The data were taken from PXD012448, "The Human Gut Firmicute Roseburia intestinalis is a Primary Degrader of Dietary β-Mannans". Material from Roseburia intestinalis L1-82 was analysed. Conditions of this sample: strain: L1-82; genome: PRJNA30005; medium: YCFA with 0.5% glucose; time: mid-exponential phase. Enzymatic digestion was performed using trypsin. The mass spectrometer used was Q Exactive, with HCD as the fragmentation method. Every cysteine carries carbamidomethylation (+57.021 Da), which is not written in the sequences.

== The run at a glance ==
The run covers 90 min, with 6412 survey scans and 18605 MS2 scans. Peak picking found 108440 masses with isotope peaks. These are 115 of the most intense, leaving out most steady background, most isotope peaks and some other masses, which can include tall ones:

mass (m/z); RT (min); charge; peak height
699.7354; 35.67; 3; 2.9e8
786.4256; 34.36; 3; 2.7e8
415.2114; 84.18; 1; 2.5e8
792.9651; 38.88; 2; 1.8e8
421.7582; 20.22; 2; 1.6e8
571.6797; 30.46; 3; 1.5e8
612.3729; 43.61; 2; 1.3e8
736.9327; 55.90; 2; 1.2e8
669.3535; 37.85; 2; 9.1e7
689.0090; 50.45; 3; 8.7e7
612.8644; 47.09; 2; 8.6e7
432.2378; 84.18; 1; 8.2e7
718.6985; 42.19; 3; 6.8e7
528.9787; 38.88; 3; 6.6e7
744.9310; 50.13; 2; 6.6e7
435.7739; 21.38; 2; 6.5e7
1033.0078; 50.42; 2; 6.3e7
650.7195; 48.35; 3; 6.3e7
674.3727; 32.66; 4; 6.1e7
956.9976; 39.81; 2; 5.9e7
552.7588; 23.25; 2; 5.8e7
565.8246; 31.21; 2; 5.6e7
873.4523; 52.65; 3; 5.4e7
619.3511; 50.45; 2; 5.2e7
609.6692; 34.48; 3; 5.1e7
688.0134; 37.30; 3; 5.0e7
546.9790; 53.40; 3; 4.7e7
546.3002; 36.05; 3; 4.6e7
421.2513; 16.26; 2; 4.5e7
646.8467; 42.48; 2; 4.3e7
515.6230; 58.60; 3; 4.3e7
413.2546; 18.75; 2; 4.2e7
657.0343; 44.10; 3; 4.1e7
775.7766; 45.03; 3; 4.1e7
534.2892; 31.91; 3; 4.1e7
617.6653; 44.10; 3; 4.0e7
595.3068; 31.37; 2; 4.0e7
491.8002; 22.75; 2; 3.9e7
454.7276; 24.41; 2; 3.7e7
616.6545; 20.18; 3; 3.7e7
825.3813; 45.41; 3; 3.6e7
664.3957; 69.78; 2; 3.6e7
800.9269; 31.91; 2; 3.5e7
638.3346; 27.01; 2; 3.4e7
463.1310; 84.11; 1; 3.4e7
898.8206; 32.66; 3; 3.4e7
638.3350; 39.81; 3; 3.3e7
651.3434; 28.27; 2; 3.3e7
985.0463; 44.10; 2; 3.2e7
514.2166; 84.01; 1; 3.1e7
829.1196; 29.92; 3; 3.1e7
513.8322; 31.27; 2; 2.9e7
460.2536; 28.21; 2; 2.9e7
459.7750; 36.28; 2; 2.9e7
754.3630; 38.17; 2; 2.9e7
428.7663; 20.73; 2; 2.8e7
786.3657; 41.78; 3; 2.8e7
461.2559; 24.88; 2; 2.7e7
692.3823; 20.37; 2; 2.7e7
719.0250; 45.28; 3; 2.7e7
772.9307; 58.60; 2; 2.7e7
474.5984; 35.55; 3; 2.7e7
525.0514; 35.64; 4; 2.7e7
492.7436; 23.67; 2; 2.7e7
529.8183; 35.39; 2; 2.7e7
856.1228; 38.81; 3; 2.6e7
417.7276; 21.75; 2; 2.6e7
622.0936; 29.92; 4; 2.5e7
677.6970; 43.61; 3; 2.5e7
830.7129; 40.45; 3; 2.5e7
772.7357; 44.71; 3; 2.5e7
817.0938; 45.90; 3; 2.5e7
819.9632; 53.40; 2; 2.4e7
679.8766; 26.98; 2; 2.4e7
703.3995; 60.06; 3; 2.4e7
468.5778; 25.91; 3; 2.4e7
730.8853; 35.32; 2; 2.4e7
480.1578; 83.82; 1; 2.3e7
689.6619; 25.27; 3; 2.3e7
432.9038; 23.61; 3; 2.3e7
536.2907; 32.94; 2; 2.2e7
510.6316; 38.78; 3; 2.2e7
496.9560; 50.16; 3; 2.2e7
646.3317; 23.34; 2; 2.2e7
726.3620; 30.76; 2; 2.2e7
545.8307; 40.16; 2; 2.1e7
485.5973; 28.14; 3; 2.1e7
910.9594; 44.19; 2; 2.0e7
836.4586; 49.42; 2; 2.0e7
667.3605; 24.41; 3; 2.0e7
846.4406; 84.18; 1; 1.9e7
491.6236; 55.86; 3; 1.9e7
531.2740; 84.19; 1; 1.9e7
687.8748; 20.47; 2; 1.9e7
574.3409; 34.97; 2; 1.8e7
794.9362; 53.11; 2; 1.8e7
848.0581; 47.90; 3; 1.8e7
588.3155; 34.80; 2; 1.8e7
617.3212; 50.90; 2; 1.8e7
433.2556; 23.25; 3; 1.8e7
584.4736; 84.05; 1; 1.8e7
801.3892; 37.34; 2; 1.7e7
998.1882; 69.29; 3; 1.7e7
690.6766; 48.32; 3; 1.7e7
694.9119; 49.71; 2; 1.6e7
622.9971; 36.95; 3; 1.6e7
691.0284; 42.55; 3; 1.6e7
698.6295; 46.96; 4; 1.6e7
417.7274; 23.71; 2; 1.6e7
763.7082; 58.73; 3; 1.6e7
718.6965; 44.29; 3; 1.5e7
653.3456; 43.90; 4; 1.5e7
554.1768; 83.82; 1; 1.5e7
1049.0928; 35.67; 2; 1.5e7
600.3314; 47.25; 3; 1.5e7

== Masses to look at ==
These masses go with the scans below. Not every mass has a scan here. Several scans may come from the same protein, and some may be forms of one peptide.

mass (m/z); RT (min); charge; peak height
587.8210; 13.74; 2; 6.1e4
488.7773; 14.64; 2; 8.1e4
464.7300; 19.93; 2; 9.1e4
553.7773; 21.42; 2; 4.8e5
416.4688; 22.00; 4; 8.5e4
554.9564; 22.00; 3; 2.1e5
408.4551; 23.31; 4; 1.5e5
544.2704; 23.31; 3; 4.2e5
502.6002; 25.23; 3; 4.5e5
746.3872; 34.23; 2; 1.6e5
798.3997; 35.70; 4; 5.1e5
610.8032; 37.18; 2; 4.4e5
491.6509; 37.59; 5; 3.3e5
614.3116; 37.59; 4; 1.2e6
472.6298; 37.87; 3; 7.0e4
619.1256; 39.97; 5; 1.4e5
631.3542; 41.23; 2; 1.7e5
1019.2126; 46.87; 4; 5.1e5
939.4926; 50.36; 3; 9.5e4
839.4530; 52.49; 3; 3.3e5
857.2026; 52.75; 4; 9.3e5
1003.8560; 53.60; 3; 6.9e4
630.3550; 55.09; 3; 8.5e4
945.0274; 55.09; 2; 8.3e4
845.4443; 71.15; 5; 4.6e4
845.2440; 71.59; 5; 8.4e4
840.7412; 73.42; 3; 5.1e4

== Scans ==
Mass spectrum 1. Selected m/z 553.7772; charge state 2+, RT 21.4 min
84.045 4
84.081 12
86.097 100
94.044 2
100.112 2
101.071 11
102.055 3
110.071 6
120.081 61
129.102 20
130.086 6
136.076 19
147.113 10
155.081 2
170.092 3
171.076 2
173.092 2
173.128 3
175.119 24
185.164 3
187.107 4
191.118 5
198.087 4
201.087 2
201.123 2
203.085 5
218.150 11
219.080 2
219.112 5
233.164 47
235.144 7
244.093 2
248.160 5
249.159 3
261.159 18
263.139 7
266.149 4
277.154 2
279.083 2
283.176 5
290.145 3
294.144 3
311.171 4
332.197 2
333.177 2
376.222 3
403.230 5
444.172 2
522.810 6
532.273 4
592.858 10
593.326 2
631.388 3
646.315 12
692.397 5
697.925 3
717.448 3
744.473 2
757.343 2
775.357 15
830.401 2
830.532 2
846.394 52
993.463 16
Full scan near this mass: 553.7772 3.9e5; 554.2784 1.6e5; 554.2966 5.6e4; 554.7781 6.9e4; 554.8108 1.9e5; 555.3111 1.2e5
Best candidate: IFAENEIDR (99%)
From: dTDP-glucose 4,6-dehydratase (rfbB, C7G9K0)
Annotated peaks:
mz,ion
175.119,y1
290.145,y2
403.230,y3
532.273,y4
646.315,y5
775.357,y6
846.394,y7
993.463,y8
261.159,b2
332.197,b3
757.343,y6-H2O
233.164,a2
173.092,internal AE-CO
191.118,internal FA-CO
201.087,internal AE
219.112,internal FA
244.093,internal EN
444.172,internal AENE
84.045,imm E-H2O
86.097,imm L/I
102.055,imm E
120.081,imm F

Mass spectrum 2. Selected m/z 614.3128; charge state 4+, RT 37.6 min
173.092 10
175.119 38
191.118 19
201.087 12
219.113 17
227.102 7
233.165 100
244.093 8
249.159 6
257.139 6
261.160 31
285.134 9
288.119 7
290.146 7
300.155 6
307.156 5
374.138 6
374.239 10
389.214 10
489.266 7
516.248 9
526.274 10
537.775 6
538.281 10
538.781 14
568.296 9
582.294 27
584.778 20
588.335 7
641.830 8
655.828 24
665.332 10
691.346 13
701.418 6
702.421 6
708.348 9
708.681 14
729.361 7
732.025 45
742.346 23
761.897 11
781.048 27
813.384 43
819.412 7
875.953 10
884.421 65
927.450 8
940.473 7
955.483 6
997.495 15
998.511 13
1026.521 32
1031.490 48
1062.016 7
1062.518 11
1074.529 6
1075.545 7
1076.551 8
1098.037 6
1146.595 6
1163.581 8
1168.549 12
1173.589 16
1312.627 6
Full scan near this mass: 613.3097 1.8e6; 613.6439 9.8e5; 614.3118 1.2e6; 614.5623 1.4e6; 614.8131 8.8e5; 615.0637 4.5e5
Against scan 1, this peptide measures about 1347.68 Da heavier. The peaks in common include that scan's b2, y1 and y2.
Best candidate: IFAENEIDRVVHFAAESHVDR (99%)
From: dTDP-glucose 4,6-dehydratase (rfbB, C7G9K0)
Annotated peaks:
mz,ion
175.119,y1
290.146,y2
389.214,y3
526.274,y4
307.156,y5^2
742.346,y6
813.384,y7
884.421,y8
1031.490,y9
516.248,y9^2
1168.549,y10
584.778,y10^2
761.897,y13^2
819.412,y14^2
875.953,y15^2
940.473,y16^2
997.495,y17^2
665.332,y17^3
1062.016,y18^2
708.348,y18^3
732.025,y19^3
781.048,y20^3
261.160,b2
1074.529,b19-NH3^2
233.165,a2
173.092,internal AE-CO
191.118,internal FA-CO
201.087,internal AE
219.113,internal FA
244.093,internal EN
257.139,internal HF-CO
285.134,internal HF
288.119,internal AES
708.681,y18^3 13C
1062.518,y18^2 13C
Likely co-fragmented peptide: GAYTGEIAPEM(+15.99)LVDAGVK [z=3] - y4 374.239, y5 489.266, y6 588.335, y7 701.418

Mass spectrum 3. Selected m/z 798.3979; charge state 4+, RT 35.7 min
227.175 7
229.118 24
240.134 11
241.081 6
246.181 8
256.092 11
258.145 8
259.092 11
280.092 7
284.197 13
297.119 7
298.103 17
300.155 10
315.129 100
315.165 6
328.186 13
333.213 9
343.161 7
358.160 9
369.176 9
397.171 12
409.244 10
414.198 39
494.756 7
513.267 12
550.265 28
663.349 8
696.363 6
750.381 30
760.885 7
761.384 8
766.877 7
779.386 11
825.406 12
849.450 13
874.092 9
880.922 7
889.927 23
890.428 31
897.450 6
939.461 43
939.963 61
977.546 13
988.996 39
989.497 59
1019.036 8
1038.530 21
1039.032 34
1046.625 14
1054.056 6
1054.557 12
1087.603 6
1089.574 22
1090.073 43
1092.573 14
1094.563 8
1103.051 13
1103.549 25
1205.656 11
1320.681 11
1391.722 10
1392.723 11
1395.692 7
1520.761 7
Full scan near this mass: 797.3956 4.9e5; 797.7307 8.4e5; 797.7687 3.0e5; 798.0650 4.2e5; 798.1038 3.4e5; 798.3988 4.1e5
Best candidate: VGVGEKPAGWDLADHVLGHFDAADRAEVEK at M+2 (60%)
From: Peptidyl-tRNA hydrolase (pth, C7G8C8), if the peptide is right
Annotated peaks:
mz,ion
494.756,y9^2
779.386,y14^2
897.450,y16^2
1395.692,b14
766.877,b15^2
258.145,y2-H2O

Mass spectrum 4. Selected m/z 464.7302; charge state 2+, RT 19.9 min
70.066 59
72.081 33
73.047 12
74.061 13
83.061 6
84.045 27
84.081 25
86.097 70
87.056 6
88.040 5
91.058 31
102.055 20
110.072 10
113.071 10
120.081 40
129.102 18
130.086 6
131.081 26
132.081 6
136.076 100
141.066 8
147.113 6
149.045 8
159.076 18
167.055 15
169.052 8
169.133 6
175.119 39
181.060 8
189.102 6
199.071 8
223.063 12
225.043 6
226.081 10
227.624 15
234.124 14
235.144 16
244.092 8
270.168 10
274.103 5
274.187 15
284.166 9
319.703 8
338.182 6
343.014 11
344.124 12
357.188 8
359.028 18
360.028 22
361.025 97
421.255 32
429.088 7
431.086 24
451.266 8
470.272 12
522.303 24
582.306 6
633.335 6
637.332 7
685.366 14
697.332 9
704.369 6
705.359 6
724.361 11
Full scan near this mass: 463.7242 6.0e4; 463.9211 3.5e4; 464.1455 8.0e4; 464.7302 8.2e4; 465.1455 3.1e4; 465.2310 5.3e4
Best candidate: ENYTFVR (98%)
From: dTDP-glucose 4,6-dehydratase (rfbB, C7G9K0)
Annotated peaks:
mz,ion
175.119,y1
274.187,y2
421.255,y3
522.303,y4
685.366,y5
244.092,b2
226.081,b2-H2O
102.055,a1
72.081,imm V
74.061,imm T
84.045,imm E-H2O
87.056,imm N
120.081,imm F
136.076,imm Y

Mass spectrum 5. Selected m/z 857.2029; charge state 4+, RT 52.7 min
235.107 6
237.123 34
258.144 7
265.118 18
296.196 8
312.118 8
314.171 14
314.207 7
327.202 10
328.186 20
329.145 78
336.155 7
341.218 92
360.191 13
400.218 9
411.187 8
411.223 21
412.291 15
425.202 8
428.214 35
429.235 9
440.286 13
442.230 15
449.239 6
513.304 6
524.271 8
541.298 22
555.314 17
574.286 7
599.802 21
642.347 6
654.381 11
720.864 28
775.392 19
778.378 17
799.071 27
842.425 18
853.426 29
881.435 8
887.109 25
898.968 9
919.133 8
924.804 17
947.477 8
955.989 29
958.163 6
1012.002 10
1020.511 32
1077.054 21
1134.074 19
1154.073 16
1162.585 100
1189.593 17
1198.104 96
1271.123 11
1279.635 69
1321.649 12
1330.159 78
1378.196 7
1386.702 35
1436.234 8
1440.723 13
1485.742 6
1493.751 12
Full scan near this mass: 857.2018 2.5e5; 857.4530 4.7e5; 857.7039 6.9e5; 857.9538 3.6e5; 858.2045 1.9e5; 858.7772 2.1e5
Best candidate: IINVDVLTYAGNLENLKDIENRENYTFVR (99%)
From: dTDP-glucose 4,6-dehydratase (rfbB, C7G9K0)
Annotated peaks:
mz,ion
599.802,y9^2
1440.723,y11
720.864,y11^2
778.378,y12^2
842.425,y13^2
898.968,y14^2
955.989,y15^2
1020.511,y16^2
1077.054,y17^2
1134.074,y18^2
1162.585,y19^2
775.392,y19^3
1198.104,y20^2
799.071,y20^3
1279.635,y21^2
853.426,y21^3
1330.159,y22^2
887.109,y22^3
1386.702,y23^2
924.804,y23^3
1436.234,y24^2
1493.751,y25^2
341.218,b3
440.286,b4
555.314,b5
654.381,b6
947.477,y15-NH3^2
1012.002,y16-NH3^2
1154.073,y19-NH3^2
1189.593,y20-NH3^2
1271.123,y21-NH3^2
1321.649,y22-NH3^2
1378.196,y23-NH3^2
412.291,a4
235.107,internal YA
237.123,internal TY-CO
265.118,internal TY
296.196,internal VLT-H2O
314.171,internal VDV
314.207,internal VLT
327.202,internal INV
328.186,internal DVL
329.145,internal NVD
336.155,internal TYA
428.214,internal NVDV
429.235,internal DVLT
442.230,internal INVD
449.239,internal LTYA

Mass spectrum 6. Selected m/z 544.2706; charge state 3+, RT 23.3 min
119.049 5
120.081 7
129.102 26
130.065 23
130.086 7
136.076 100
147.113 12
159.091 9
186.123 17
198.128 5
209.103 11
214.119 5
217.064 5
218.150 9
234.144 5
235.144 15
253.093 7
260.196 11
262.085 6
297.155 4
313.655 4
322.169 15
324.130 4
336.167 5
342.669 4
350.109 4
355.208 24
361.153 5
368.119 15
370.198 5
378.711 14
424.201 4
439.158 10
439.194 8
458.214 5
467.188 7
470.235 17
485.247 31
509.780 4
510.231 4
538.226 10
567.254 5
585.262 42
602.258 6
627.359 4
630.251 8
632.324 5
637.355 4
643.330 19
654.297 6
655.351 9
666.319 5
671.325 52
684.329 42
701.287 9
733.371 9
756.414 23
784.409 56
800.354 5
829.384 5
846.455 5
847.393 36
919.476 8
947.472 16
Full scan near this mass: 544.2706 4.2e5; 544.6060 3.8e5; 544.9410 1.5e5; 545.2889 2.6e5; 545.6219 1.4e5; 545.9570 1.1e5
Best candidate: NVRDWLYVDDHAK (99%)
From: dTDP-glucose 4,6-dehydratase (rfbB, C7G9K0)
Annotated peaks:
mz,ion
147.113,y1
218.150,y2
355.208,y3
470.235,y4
585.262,y5
684.329,y6
342.669,y6^2
847.393,y7
424.201,y7^2
214.119,b2
485.247,b4
671.325,b5
336.167,b5^2
784.409,b6
947.472,b7
129.102,y1-H2O
130.086,y1-NH3
567.254,y5-H2O
666.319,y6-H2O
829.384,y7-H2O
654.297,b5-NH3
186.123,a2
643.330,a5
756.414,a6
919.476,a7
209.103,internal HA
253.093,internal DH
324.130,internal DHA
368.119,internal DDH
439.158,internal DDHA
458.214,internal RDW
467.188,internal VDDH
136.076,imm Y
159.091,imm W

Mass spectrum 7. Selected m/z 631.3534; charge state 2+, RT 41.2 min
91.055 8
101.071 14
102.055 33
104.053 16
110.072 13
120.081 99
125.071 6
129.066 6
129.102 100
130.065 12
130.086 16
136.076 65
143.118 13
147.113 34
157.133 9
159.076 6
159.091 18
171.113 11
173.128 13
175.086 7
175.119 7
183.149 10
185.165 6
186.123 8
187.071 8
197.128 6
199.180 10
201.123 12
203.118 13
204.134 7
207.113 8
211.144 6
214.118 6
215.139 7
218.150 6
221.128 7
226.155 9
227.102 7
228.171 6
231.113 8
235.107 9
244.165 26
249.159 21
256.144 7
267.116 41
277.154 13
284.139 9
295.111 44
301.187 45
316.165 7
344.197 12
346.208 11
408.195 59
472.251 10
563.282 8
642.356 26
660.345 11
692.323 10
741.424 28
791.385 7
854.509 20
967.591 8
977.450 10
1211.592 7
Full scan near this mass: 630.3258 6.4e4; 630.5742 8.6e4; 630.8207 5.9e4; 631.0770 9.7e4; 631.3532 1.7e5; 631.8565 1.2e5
Best candidate: M(+15.99)FLIVGLGNPGK (99%)
From: Peptidyl-tRNA hydrolase (pth, C7G8C8)
Annotated peaks:
mz,ion
147.113,y1
204.134,y2
301.187,y3
472.251,y5
642.356,y7
741.424,y8
854.509,y9
967.591,y10
295.111,b2
408.195,b3
129.102,y1-H2O
130.086,y1-NH3
186.123,y2-H2O
231.113,b2-CH4SO
344.197,b3-CH4SO
267.116,a2
143.118,internal GL-CO
171.113,internal GL
104.053,imm M
120.081,imm F

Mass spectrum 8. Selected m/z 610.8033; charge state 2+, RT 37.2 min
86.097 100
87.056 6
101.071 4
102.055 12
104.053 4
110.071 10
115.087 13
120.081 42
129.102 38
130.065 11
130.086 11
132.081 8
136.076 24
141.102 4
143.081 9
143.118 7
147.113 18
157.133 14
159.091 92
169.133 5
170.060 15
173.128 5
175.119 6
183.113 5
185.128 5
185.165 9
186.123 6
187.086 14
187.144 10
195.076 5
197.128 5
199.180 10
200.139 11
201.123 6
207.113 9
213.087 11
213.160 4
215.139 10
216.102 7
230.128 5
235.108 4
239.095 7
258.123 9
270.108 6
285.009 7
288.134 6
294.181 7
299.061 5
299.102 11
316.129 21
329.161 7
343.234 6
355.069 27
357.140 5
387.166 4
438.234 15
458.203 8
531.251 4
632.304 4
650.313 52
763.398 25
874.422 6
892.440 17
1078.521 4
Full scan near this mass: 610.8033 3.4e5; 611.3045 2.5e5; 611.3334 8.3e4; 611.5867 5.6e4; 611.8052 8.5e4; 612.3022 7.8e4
Best candidate: AAWELPDGSFK (99%)
From: dTDP-glucose 4,6-dehydratase (rfbB, C7G9K0)
Annotated peaks:
mz,ion
147.113,y1
294.181,y2
438.234,y4
650.313,y6
763.398,y7
892.440,y8
1078.521,y9
143.081,b2
329.161,b3
458.203,b4
129.102,y1-H2O
130.086,y1-NH3
632.304,y6-H2O
874.422,y8-H2O
531.251,y9-NH3^2
115.087,a2
207.113,internal SF-CO
213.087,internal PD
230.128,internal AW-CO
235.108,internal SF
258.123,internal AW
270.108,internal PDG
288.134,internal WE-CO
316.129,internal WE
357.140,internal PDGS
387.166,internal AWE
86.097,imm L/I
102.055,imm E
120.081,imm F
159.091,imm W

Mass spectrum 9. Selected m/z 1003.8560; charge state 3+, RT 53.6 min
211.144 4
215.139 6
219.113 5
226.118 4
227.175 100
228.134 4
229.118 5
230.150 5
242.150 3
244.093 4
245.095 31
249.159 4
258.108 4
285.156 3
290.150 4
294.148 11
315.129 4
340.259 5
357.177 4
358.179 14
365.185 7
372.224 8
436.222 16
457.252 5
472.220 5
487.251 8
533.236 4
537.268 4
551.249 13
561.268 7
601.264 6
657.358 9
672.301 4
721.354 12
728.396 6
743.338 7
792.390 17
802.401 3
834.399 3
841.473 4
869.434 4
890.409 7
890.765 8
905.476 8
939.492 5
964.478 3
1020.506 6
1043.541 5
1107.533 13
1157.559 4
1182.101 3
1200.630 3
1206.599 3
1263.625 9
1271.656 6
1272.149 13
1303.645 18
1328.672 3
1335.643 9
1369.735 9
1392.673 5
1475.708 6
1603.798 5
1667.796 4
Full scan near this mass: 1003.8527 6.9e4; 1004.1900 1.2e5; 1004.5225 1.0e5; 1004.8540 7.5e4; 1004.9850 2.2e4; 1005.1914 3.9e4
Best candidate: TNVLGTAVMLNCAKAAWELPDGSFKEGK at M+2 (55%)
From: dTDP-glucose 4,6-dehydratase (rfbB, C7G9K0), if the peptide is right
Annotated peaks:
mz,ion
964.478,y9
1206.599,y11
1392.673,y12
657.358,b7

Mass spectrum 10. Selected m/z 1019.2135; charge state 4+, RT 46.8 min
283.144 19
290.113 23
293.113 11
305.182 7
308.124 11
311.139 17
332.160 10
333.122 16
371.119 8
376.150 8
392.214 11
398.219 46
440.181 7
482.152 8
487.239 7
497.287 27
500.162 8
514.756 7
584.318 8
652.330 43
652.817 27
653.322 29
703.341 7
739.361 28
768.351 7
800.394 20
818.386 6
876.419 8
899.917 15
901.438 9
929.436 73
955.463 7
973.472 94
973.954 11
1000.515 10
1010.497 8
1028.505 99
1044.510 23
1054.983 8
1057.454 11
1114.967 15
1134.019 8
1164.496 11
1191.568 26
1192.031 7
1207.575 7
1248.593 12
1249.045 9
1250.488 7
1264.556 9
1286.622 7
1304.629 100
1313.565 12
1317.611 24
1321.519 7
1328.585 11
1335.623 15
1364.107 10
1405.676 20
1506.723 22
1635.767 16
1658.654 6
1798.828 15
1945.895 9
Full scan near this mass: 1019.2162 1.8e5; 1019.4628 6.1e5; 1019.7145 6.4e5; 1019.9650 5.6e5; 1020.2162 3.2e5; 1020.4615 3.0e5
Best candidate: FLHVSTDEVYGSLEDDGTYFYETTPYAPHSPYSASK (99%)
From: dTDP-glucose 4,6-dehydratase (rfbB, C7G9K0)
Annotated peaks:
mz,ion
305.182,y3
392.214,y4
652.330,y6
739.361,y7
876.419,y8
973.472,y9
487.239,y9^2
1044.510,y10
1207.575,y11
1304.629,y12
652.817,y12^2
1405.676,y13
703.341,y13^2
1506.723,y14
1635.767,y15
818.386,y15^2
1798.828,y16
899.917,y16^2
1945.895,y17
1054.983,y18^2
1134.019,y20^2
1249.045,y22^2
1313.565,y23^2
398.219,b3
497.287,b4
584.318,b5
800.394,b7
929.436,b8
1028.505,b9
514.756,b9^2
1191.568,b10
1248.593,b11
1335.623,b12
955.463,y9-H2O
1286.622,y12-H2O
1010.497,b9-H2O
1317.611,b12-H2O
901.438,a8
1000.515,a9
283.144,internal YF-CO
290.113,internal YGS-H2O
293.113,internal YE
308.124,internal YGS
311.139,internal YF
332.160,internal PYA
440.181,internal FYE
653.322,y12^2 13C

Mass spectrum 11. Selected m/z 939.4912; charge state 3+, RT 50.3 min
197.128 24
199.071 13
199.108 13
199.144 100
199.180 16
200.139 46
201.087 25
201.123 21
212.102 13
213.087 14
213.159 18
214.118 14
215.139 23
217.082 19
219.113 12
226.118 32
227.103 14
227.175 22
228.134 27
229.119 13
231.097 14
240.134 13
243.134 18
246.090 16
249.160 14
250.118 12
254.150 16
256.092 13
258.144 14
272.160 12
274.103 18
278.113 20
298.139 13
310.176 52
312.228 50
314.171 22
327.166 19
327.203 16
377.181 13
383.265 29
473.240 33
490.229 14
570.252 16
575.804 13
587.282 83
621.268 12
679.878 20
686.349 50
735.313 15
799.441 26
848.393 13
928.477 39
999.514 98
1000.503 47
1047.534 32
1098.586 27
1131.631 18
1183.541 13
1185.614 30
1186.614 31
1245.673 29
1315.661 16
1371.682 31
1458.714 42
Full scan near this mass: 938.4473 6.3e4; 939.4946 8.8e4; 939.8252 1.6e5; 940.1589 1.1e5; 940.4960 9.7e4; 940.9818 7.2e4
Best candidate: VVLAKPQTYMNLSGESVAELVNYYK (99%)
From: Peptidyl-tRNA hydrolase (pth, C7G8C8)
Annotated peaks:
mz,ion
310.176,y2
473.240,y3
587.282,y4
686.349,y5
799.441,y6
928.477,y7
999.514,y8
1098.586,y9
1185.614,y10
1371.682,y12
1458.714,y13
199.144,b2
312.228,b3
383.265,b4
1131.631,b10
1245.673,b11
679.878,b12^2
570.252,y4-NH3
1000.503,b19-H2O^2
199.071,internal ES-H2O
200.139,internal AK
201.087,internal AE
201.123,internal LS
213.159,internal VL
214.118,internal VN
215.139,internal EL-CO
217.082,internal ES
226.118,internal PQ
228.134,internal NL
240.134,internal LSG-H2O
243.134,internal EL
246.090,internal MN
250.118,internal NY-CO
256.092,internal SGE-H2O
258.144,internal LSG
274.103,internal SGE
278.113,internal NY
314.171,internal AEL
327.166,internal PQT
327.203,internal LVN
377.181,internal VNY
490.229,internal PQTY
621.268,internal PQTYM
735.313,internal PQTYMN
1186.614,y10 13C

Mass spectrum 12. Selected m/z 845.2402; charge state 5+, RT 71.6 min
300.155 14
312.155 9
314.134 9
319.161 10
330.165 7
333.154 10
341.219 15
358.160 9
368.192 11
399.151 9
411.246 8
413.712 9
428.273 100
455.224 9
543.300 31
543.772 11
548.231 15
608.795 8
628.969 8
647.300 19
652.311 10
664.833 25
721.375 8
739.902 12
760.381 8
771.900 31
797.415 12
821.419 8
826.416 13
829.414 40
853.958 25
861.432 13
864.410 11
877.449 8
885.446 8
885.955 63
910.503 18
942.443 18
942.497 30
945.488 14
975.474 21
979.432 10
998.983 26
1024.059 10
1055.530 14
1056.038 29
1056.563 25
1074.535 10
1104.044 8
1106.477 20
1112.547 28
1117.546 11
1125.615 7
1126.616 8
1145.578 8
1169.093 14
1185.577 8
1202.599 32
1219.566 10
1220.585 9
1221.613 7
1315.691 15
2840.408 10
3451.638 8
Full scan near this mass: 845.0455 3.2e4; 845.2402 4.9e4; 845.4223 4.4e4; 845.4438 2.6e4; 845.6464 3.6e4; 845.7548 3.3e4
Best candidate: LGETYNVGGHNEKQNIEIINIIIDTLLEM(+15.99)LPADDPRR at M+2 (85%)
From: dTDP-glucose 4,6-dehydratase (rfbB, C7G9K0)
Annotated peaks:
mz,ion
428.273,y3
543.300,y4
826.416,y7
413.712,y7^2
543.772,y9^2
664.833,y11^2
721.375,y12^2
771.900,y13^2
829.414,y14^2
885.955,y15^2
942.497,y16^2
300.155,b3
942.443,b17^2
998.983,b18^2
1055.530,b19^2
1112.547,b20^2
1169.093,b21^2
411.246,y3-NH3
739.902,y13-CH4SO^2
797.415,y14-CH4SO^2
853.958,y15-CH4SO^2
877.449,y15-NH3^2
910.503,y16-CH4SO^2
1104.044,b20-NH3^2
312.155,internal IDT-H2O
330.165,internal IDT
341.219,internal IIN
399.151,internal PADD
1056.038,b19^2 13C

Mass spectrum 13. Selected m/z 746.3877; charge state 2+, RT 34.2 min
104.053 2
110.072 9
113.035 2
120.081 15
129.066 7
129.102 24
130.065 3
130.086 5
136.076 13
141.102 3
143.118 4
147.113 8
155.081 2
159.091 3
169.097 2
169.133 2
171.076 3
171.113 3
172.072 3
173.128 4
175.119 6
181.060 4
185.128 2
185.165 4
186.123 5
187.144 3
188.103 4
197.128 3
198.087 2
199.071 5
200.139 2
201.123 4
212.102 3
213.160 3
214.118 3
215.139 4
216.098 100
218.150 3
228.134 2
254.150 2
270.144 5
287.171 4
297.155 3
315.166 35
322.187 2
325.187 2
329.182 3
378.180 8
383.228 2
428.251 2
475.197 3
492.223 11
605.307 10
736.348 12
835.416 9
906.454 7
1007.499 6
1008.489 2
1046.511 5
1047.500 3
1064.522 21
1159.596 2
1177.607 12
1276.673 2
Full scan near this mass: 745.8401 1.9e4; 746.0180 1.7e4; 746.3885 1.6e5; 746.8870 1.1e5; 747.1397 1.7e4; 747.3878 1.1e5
Best candidate: TNVLGTAVMLNCAK (99%)
From: dTDP-glucose 4,6-dehydratase (rfbB, C7G9K0)
Annotated peaks:
mz,ion
147.113,y1
218.150,y2
378.180,y3
492.223,y4
605.307,y5
736.348,y6
835.416,y7
906.454,y8
1007.499,y9
1064.522,y10
1177.607,y11
1276.673,y12
216.098,b2
315.166,b3
428.251,b4
129.102,y1-H2O
130.086,y1-NH3
200.139,y2-H2O
201.123,y2-NH3
475.197,y4-NH3
1046.511,y10-H2O
1047.500,y10-NH3
1159.596,y11-H2O
198.087,b2-H2O
199.071,b2-NH3
297.155,b3-H2O
188.103,a2
287.171,a3
143.118,internal LG-CO
171.113,internal LG
185.165,internal VL-CO
186.123,internal NV-CO
213.160,internal VL
214.118,internal NV
228.134,internal LN
329.182,internal GTAV
104.053,imm M

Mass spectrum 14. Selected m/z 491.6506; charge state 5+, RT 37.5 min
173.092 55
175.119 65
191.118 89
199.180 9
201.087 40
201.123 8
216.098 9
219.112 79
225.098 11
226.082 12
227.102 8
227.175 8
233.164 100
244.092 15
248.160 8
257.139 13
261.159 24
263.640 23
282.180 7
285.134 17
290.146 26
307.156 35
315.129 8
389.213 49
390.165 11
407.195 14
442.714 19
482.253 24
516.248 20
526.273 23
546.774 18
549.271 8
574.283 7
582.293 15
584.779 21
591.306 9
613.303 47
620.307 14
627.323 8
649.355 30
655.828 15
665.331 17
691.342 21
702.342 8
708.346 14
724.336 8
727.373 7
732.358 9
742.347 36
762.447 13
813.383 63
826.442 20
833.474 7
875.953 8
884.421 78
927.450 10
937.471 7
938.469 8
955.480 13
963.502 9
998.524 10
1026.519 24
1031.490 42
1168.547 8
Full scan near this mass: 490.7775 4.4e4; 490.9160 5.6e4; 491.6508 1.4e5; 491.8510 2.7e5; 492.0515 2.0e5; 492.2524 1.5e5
Same neutral mass as scan 2, in a different charge state and at about the same time. Recurring here: that scan's y8, y9, y9^2, y10, y10^2, y15^2, y17^3 and y18^3.
Best candidate: IFAENEIDRVVHFAAESHVDR (99%)
From: dTDP-glucose 4,6-dehydratase (rfbB, C7G9K0)
Annotated peaks:
mz,ion
175.119,y1
290.146,y2
389.213,y3
526.273,y4
263.640,y4^2
613.303,y5
307.156,y5^2
742.347,y6
813.383,y7
407.195,y7^2
884.421,y8
442.714,y8^2
1031.490,y9
516.248,y9^2
1168.547,y10
584.779,y10^2
875.953,y15^2
627.323,y16^3
665.331,y17^3
708.346,y18^3
261.159,b2
724.336,y6-H2O
233.164,a2
173.092,internal AE-CO
191.118,internal FA-CO
201.087,internal AE
216.098,internal EN-CO
219.112,internal FA
225.098,internal SH
226.082,internal EN-H2O
244.092,internal EN
257.139,internal HF-CO
285.134,internal HF
315.129,internal AEN

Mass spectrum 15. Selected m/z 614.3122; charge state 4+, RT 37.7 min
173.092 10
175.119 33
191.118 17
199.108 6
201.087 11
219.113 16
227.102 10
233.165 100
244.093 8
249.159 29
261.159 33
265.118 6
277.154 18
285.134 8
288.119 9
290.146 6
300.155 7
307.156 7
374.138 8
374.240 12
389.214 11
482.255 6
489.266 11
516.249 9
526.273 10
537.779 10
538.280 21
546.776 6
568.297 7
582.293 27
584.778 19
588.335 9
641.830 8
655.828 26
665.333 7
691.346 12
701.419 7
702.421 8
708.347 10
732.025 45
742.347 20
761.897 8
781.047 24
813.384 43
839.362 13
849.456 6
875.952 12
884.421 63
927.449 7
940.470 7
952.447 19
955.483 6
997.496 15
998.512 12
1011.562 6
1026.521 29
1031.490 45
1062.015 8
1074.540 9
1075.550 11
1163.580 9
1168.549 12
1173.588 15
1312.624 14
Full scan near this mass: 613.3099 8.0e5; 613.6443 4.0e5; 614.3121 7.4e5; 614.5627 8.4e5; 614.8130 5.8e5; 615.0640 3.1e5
The same precursor as scan 2 and at about the same time. The peaks in common include that scan's y15^2, y16^2, y17^2, y17^3, y18^2, y18^3, y19^3 and y20^3.
Best candidate: IFAENEIDRVVHFAAESHVDR (99%)
From: dTDP-glucose 4,6-dehydratase (rfbB, C7G9K0)
Annotated peaks:
mz,ion
175.119,y1
290.146,y2
389.214,y3
526.273,y4
307.156,y5^2
742.347,y6
813.384,y7
884.421,y8
1031.490,y9
516.249,y9^2
1168.549,y10
584.778,y10^2
761.897,y13^2
875.952,y15^2
940.470,y16^2
997.496,y17^2
665.333,y17^3
1062.015,y18^2
708.347,y18^3
732.025,y19^3
781.047,y20^3
261.159,b2
233.165,a2
173.092,internal AE-CO
191.118,internal FA-CO
201.087,internal AE
219.113,internal FA
244.093,internal EN
285.134,internal HF
288.119,internal AES
Likely co-fragmented peptide: GAYTGEIAPEM(+15.99)LVDAGVK [z=3] - y4 374.240, y5 489.266, y6 588.335, y7 701.419

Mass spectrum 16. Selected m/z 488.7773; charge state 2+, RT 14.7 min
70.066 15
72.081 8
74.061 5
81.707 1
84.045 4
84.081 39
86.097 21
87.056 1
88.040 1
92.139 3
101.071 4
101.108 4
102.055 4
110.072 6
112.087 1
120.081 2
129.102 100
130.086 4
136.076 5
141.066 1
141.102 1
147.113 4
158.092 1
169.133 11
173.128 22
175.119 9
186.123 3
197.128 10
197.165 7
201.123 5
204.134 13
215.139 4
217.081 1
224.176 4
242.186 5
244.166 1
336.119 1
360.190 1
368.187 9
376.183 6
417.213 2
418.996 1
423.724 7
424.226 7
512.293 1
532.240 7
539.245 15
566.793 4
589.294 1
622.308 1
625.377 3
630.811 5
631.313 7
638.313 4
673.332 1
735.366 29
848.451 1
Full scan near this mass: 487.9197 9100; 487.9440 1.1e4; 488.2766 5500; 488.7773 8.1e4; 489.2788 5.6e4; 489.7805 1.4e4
Best candidate: KLPVYGDGK (99%)
From: dTDP-glucose 4,6-dehydratase (rfbB, C7G9K0)
Annotated peaks:
mz,ion
147.113,y1
204.134,y2
376.183,y4
539.245,y5
638.313,y6
735.366,y7
368.187,y7^2
848.451,y8
242.186,b2
129.102,y1-H2O
130.086,y1-NH3
186.123,y2-H2O
224.176,b2-H2O
101.108,a1
336.119,internal YGD
360.190,internal PVY
417.213,internal PVYG
532.240,internal PVYGD
70.066,imm P
72.081,imm V
84.081,imm K-NH3
86.097,imm L/I
88.040,imm D
136.076,imm Y

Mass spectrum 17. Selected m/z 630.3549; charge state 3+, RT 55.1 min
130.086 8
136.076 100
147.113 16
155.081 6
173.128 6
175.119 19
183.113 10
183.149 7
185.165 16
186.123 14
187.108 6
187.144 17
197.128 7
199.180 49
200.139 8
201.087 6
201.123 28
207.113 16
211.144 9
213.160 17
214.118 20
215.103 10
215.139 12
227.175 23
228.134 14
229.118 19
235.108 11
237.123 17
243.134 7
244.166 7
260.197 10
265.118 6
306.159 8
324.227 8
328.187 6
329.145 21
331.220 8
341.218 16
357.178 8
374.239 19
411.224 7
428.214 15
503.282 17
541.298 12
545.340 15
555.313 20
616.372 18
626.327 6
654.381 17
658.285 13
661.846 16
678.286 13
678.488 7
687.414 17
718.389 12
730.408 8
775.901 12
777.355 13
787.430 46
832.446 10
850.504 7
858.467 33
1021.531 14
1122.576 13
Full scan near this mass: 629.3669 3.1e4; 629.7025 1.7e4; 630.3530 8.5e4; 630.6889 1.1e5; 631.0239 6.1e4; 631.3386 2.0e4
Relative to scan 5, this peptide measures about 1536.74 Da lighter. The peaks in common include that scan's b3, b5 and b6.
Best candidate: IINVDVLTYAGNLENLK (99%)
From: dTDP-glucose 4,6-dehydratase (rfbB, C7G9K0)
Annotated peaks:
mz,ion
147.113,y1
260.197,y2
374.239,y3
503.282,y4
616.372,y5
730.408,y6
787.430,y7
858.467,y8
1021.531,y9
1122.576,y10
227.175,b2
341.218,b3
555.313,b5
654.381,b6
130.086,y1-NH3
850.504,b8-H2O
199.180,a2
185.165,internal VL-CO
186.123,internal NV-CO
187.108,internal VD-CO
187.144,internal LT-CO
197.128,internal LT-H2O
200.139,internal IN-CO
207.113,internal YA-CO
213.160,internal VL
214.118,internal NV
215.103,internal VD
215.139,internal LT
228.134,internal IN
235.108,internal YA
237.123,internal TY-CO
243.134,internal LE
265.118,internal TY
328.187,internal DVL
329.145,internal NVD
357.178,internal NLE
428.214,internal NVDV
136.076,imm Y

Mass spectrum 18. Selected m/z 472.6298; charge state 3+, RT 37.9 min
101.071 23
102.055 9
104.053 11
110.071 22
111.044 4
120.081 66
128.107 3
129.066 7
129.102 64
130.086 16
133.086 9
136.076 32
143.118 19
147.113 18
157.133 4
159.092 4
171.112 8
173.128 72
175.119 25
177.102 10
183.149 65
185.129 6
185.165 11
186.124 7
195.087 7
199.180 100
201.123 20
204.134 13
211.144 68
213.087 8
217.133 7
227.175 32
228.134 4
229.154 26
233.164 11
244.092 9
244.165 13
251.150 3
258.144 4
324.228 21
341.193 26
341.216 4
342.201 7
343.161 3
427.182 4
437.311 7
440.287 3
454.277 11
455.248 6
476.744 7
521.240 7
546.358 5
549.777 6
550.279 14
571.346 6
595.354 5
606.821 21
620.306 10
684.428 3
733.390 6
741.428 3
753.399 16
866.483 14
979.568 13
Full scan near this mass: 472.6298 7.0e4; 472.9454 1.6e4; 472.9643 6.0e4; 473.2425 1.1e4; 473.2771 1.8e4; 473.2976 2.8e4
Best candidate: LIPLIINNALHGK (99%)
From: dTDP-glucose 4,6-dehydratase (rfbB, C7G9K0)
Annotated peaks:
mz,ion
147.113,y1
204.134,y2
341.193,y3
454.277,y4
753.399,y7
866.483,y8
979.568,y9
595.354,y11^2
227.175,b2
324.228,b3
437.311,b4
129.102,y1-H2O
130.086,y1-NH3
186.124,y2-H2O
199.180,a2
341.216,internal IIN
110.071,imm H
Likely co-fragmented peptide: TKDLLILVDQMK [z=3] - y4 521.240, b5 571.346, y5 620.306, b6 684.428, y6 733.390

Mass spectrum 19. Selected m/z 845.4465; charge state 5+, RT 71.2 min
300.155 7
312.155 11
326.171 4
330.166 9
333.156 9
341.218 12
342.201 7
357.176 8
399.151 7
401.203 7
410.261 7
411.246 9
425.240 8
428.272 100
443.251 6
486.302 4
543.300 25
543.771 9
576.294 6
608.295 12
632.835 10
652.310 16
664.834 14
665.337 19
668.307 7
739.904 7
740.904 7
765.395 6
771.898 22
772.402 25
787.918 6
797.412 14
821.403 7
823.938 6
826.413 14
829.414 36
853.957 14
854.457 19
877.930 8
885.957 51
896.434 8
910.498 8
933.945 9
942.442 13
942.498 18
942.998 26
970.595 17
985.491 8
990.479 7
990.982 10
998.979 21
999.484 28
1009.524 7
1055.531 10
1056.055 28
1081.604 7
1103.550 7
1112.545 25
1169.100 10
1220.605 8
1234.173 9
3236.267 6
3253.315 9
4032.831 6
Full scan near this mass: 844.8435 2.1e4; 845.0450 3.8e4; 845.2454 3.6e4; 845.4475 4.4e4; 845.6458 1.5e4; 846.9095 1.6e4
Best candidate: LGETYNVGGHNEKQNIEIINIIIDTLLEM(+15.99)LPADDPRR at M+3 (90%)
From: dTDP-glucose 4,6-dehydratase (rfbB, C7G9K0)
Annotated peaks:
mz,ion
428.272,y3
543.300,y4
826.413,y7
543.771,y9^2
608.295,y10^2
664.834,y11^2
771.898,y13^2
829.414,y14^2
885.957,y15^2
942.498,y16^2
1056.055,y18^2
300.155,b3
401.203,b4
877.930,b16^2
942.442,b17^2
998.979,b18^2
1055.531,b19^2
1112.545,b20^2
1169.100,b21^2
410.261,y3-H2O
411.246,y3-NH3
576.294,y10-CH4SO^2
632.835,y11-CH4SO^2
739.904,y13-CH4SO^2
797.412,y14-CH4SO^2
853.957,y15-CH4SO^2
910.498,y16-CH4SO^2
990.479,b18-NH3^2
1103.550,b20-H2O^2
312.155,internal IDT-H2O
330.166,internal IDT
341.218,internal IIN
342.201,internal IID
357.176,internal NIE
399.151,internal PADD
443.251,internal IIDT
665.337,y11^2 13C
772.402,y13^2 13C
854.457,y15-CH4SO^2 13C
942.998,y16^2 13C
990.982,b18-NH3^2 13C
999.484,b18^2 13C

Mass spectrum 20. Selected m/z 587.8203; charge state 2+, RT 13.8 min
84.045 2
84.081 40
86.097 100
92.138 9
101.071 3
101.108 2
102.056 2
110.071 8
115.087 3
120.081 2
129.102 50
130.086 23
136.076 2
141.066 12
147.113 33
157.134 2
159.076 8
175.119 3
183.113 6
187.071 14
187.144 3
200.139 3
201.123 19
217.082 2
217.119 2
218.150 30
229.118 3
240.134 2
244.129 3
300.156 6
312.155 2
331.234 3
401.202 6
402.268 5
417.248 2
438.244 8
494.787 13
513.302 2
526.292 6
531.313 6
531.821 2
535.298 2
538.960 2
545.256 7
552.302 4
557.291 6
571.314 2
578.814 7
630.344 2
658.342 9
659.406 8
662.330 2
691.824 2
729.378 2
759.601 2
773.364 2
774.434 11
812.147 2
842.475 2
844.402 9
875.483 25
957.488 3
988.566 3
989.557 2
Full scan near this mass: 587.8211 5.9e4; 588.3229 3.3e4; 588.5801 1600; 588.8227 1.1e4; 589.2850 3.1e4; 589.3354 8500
Best candidate: ADITDKEAIAK (99%)
From: dTDP-glucose 4,6-dehydratase (rfbB, C7G9K0)
Annotated peaks:
mz,ion
147.113,y1
218.150,y2
331.234,y3
402.268,y4
531.313,y5
659.406,y6
774.434,y7
875.483,y8
438.244,y8^2
988.566,y9
494.787,y9^2
552.302,y10^2
187.071,b2
300.156,b3
401.202,b4
773.364,b7
844.402,b8
957.488,b9
129.102,y1-H2O
130.086,y1-NH3
200.139,y2-H2O
201.123,y2-NH3
513.302,y5-H2O
159.076,a2
578.814,prec-H2O^2
217.082,internal TD
229.118,internal DI
244.129,internal DK
84.045,imm E-H2O
84.081,imm K-NH3
86.097,imm L/I
101.108,imm K
102.056,imm E

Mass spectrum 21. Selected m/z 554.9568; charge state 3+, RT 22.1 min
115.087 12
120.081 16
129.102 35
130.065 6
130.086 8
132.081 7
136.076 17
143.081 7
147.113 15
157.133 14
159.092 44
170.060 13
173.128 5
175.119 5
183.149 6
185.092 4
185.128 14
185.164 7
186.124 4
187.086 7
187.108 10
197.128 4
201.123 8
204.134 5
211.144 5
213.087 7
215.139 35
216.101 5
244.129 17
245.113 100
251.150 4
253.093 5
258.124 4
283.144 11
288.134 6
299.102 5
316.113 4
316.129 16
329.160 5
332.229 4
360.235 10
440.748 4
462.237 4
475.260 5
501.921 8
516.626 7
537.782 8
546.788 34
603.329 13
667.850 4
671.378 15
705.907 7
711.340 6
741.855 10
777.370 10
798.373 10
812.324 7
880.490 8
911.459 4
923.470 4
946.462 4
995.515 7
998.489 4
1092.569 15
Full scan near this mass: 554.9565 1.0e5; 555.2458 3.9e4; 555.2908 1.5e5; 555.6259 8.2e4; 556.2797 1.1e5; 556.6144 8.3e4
Relative to scan 8, the neutral mass is about 442.26 Da heavier. Shared peaks include that scan's b2, b3 and y1. Shifted by that mass: that scan's y4 to 880.490 (y8 here), y6 to 1092.569 (y10 here).
Best candidate: AAWELPDGSFKEGKK (98%)
From: dTDP-glucose 4,6-dehydratase (rfbB, C7G9K0)
Annotated peaks:
mz,ion
147.113,y1
332.229,y3
880.490,y8
440.748,y8^2
995.515,y9
1092.569,y10
546.788,y10^2
603.329,y11^2
667.850,y12^2
143.081,b2
329.160,b3
129.102,y1-H2O
130.086,y1-NH3
537.782,y10-H2O^2
115.087,a2
462.237,internal FKEG
120.081,imm F
159.092,imm W

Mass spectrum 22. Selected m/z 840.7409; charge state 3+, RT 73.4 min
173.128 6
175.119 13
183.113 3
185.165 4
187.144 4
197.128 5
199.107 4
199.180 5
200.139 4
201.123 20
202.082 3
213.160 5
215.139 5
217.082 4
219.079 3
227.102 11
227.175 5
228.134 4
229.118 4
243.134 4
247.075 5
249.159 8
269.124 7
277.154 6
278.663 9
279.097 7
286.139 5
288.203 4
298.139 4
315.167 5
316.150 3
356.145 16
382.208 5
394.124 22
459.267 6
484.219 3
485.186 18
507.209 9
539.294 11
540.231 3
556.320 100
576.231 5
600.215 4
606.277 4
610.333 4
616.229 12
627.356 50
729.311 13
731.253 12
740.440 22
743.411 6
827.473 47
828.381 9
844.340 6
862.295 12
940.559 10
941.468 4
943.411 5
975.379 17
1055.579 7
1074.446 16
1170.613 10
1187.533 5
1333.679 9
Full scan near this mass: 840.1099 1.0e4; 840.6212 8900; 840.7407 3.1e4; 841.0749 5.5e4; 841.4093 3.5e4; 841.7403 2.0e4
Best candidate: MDPEEEMIVIYDDISLAPGNLR (99%)
From: Peptidyl-tRNA hydrolase (pth, C7G8C8)
Annotated peaks:
mz,ion
175.119,y1
288.203,y2
459.267,y4
556.320,y5
278.663,y5^2
627.356,y6
740.440,y7
827.473,y8
940.559,y9
1055.579,y10
1170.613,y11
1333.679,y12
247.075,b2
731.253,b6
862.295,b7
975.379,b8
1074.446,b9
1187.533,b10
539.294,y5-NH3
610.333,y6-NH3
219.079,a2
173.128,internal IS-CO
183.113,internal IS-H2O
185.165,internal IV-CO
199.107,internal PE-CO
200.139,internal NL-CO
201.123,internal IS
213.160,internal IV
227.102,internal PE
228.134,internal NL
229.118,internal DI
249.159,internal IY-CO
269.124,internal PGN
277.154,internal IY
279.097,internal YD
298.139,internal DIS-H2O
316.150,internal DIS
356.145,internal PEE
382.208,internal PGNL
394.124,internal YDD
485.186,internal PEEE
507.209,internal IYDD
616.229,internal PEEEM
729.311,internal PEEEMI

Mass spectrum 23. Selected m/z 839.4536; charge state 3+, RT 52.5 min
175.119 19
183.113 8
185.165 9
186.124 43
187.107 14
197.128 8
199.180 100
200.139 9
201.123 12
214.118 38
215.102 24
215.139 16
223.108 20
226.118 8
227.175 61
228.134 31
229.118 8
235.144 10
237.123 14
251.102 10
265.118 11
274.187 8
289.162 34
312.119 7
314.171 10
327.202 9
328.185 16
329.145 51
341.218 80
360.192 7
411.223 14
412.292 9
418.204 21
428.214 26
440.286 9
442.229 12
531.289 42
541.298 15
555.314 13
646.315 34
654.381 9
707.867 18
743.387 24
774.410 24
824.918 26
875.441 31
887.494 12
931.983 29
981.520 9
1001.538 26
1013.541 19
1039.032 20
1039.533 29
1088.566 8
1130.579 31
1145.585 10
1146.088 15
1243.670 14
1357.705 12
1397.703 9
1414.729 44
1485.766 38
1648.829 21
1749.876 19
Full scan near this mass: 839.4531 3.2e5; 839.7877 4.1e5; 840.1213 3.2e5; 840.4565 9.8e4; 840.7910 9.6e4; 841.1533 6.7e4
Relative to scan 17, the neutral mass is about 627.30 Da heavier. Recurring here: scan 17's b2, b3, b5 and b6. Moved by the same mass: scan 17's y1 to 774.410 (y6 here), y2 to 887.494 (y7 here), y3 to 1001.538 (y8 here), y4 to 1130.579 (y9 here), y5 to 1243.670 (y10 here).
Best candidate: IINVDVLTYAGNLENLKDIENR (99%)
From: dTDP-glucose 4,6-dehydratase (rfbB, C7G9K0)
Annotated peaks:
mz,ion
175.119,y1
289.162,y2
418.204,y3
531.289,y4
646.315,y5
774.410,y6
887.494,y7
1001.538,y8
1130.579,y9
1243.670,y10
1357.705,y11
1414.729,y12
707.867,y12^2
1485.766,y13
743.387,y13^2
1648.829,y14
824.918,y14^2
1749.876,y15
875.441,y15^2
931.983,y16^2
981.520,y17^2
1039.032,y18^2
1088.566,y19^2
1145.585,y20^2
227.175,b2
341.218,b3
440.286,b4
555.314,b5
654.381,b6
1397.703,y12-NH3
199.180,a2
412.292,a4
186.124,internal NV-CO
187.107,internal VD-CO
197.128,internal LT-H2O
200.139,internal IN-CO
201.123,internal DI-CO
214.118,internal NV
215.102,internal VD
215.139,internal LT
228.134,internal IN
229.118,internal DI
237.123,internal TY-CO
265.118,internal TY
314.171,internal VDV
327.202,internal INV
328.185,internal DVL
329.145,internal NVD
428.214,internal NVDV
442.229,internal INVD
1039.533,y18^2 13C
1146.088,y20^2 13C

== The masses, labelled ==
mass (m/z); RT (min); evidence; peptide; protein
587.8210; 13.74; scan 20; ADITDKEAIAK; rfbB
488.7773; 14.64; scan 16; KLPVYGDGK; rfbB
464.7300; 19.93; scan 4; ENYTFVR; rfbB
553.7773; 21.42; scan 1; IFAENEIDR; rfbB
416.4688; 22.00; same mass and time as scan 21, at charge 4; AAWELPDGSFKEGKK; rfbB
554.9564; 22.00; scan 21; AAWELPDGSFKEGKK; rfbB
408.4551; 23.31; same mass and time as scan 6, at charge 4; NVRDWLYVDDHAK; rfbB
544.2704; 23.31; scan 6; NVRDWLYVDDHAK; rfbB
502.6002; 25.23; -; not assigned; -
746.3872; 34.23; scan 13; TNVLGTAVMLNCAK; rfbB
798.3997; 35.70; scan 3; VGVGEKPAGWDLADHVLGHFDAADRAEVEK at M+2 (uncertain); pth, if the peptide is right
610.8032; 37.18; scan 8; AAWELPDGSFK; rfbB
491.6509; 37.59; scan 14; IFAENEIDRVVHFAAESHVDR; rfbB
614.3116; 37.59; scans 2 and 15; IFAENEIDRVVHFAAESHVDR; rfbB
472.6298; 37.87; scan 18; LIPLIINNALHGK; rfbB
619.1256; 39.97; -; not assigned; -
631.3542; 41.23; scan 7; M(+15.99)FLIVGLGNPGK; pth
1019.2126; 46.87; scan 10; FLHVSTDEVYGSLEDDGTYFYETTPYAPHSPYSASK; rfbB
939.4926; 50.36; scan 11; VVLAKPQTYMNLSGESVAELVNYYK; pth
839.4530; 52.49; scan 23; IINVDVLTYAGNLENLKDIENR; rfbB
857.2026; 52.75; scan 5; IINVDVLTYAGNLENLKDIENRENYTFVR; rfbB
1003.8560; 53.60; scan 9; TNVLGTAVMLNCAKAAWELPDGSFKEGK at M+2 (uncertain); rfbB, if the peptide is right
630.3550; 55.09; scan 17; IINVDVLTYAGNLENLK; rfbB
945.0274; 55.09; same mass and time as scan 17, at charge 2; IINVDVLTYAGNLENLK; rfbB
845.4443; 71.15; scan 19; LGETYNVGGHNEKQNIEIINIIIDTLLEM(+15.99)LPADDPRR at M+3; rfbB
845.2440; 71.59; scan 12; LGETYNVGGHNEKQNIEIINIIIDTLLEM(+15.99)LPADDPRR at M+2; rfbB
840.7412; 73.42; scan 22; MDPEEEMIVIYDDISLAPGNLR; pth

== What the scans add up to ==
- Scans 1, 2, 4, 5, 6, 8, 10, 12, 13, 14, 15, 16, 17, 18, 19, 20, 21 and 23: 15 peptides of dTDP-glucose 4,6-dehydratase (rfbB, C7G9K0). These scans cover residues 44-104, 115-179, 215-249 and 260-296 of its 373 residues. Scan 9 may belong here too.
- Scans 7, 11 and 22: 3 peptides of Peptidyl-tRNA hydrolase (pth, C7G8C8). These scans cover residues 21-32 and 76-122 of its 212 residues. Scan 3 may belong here too.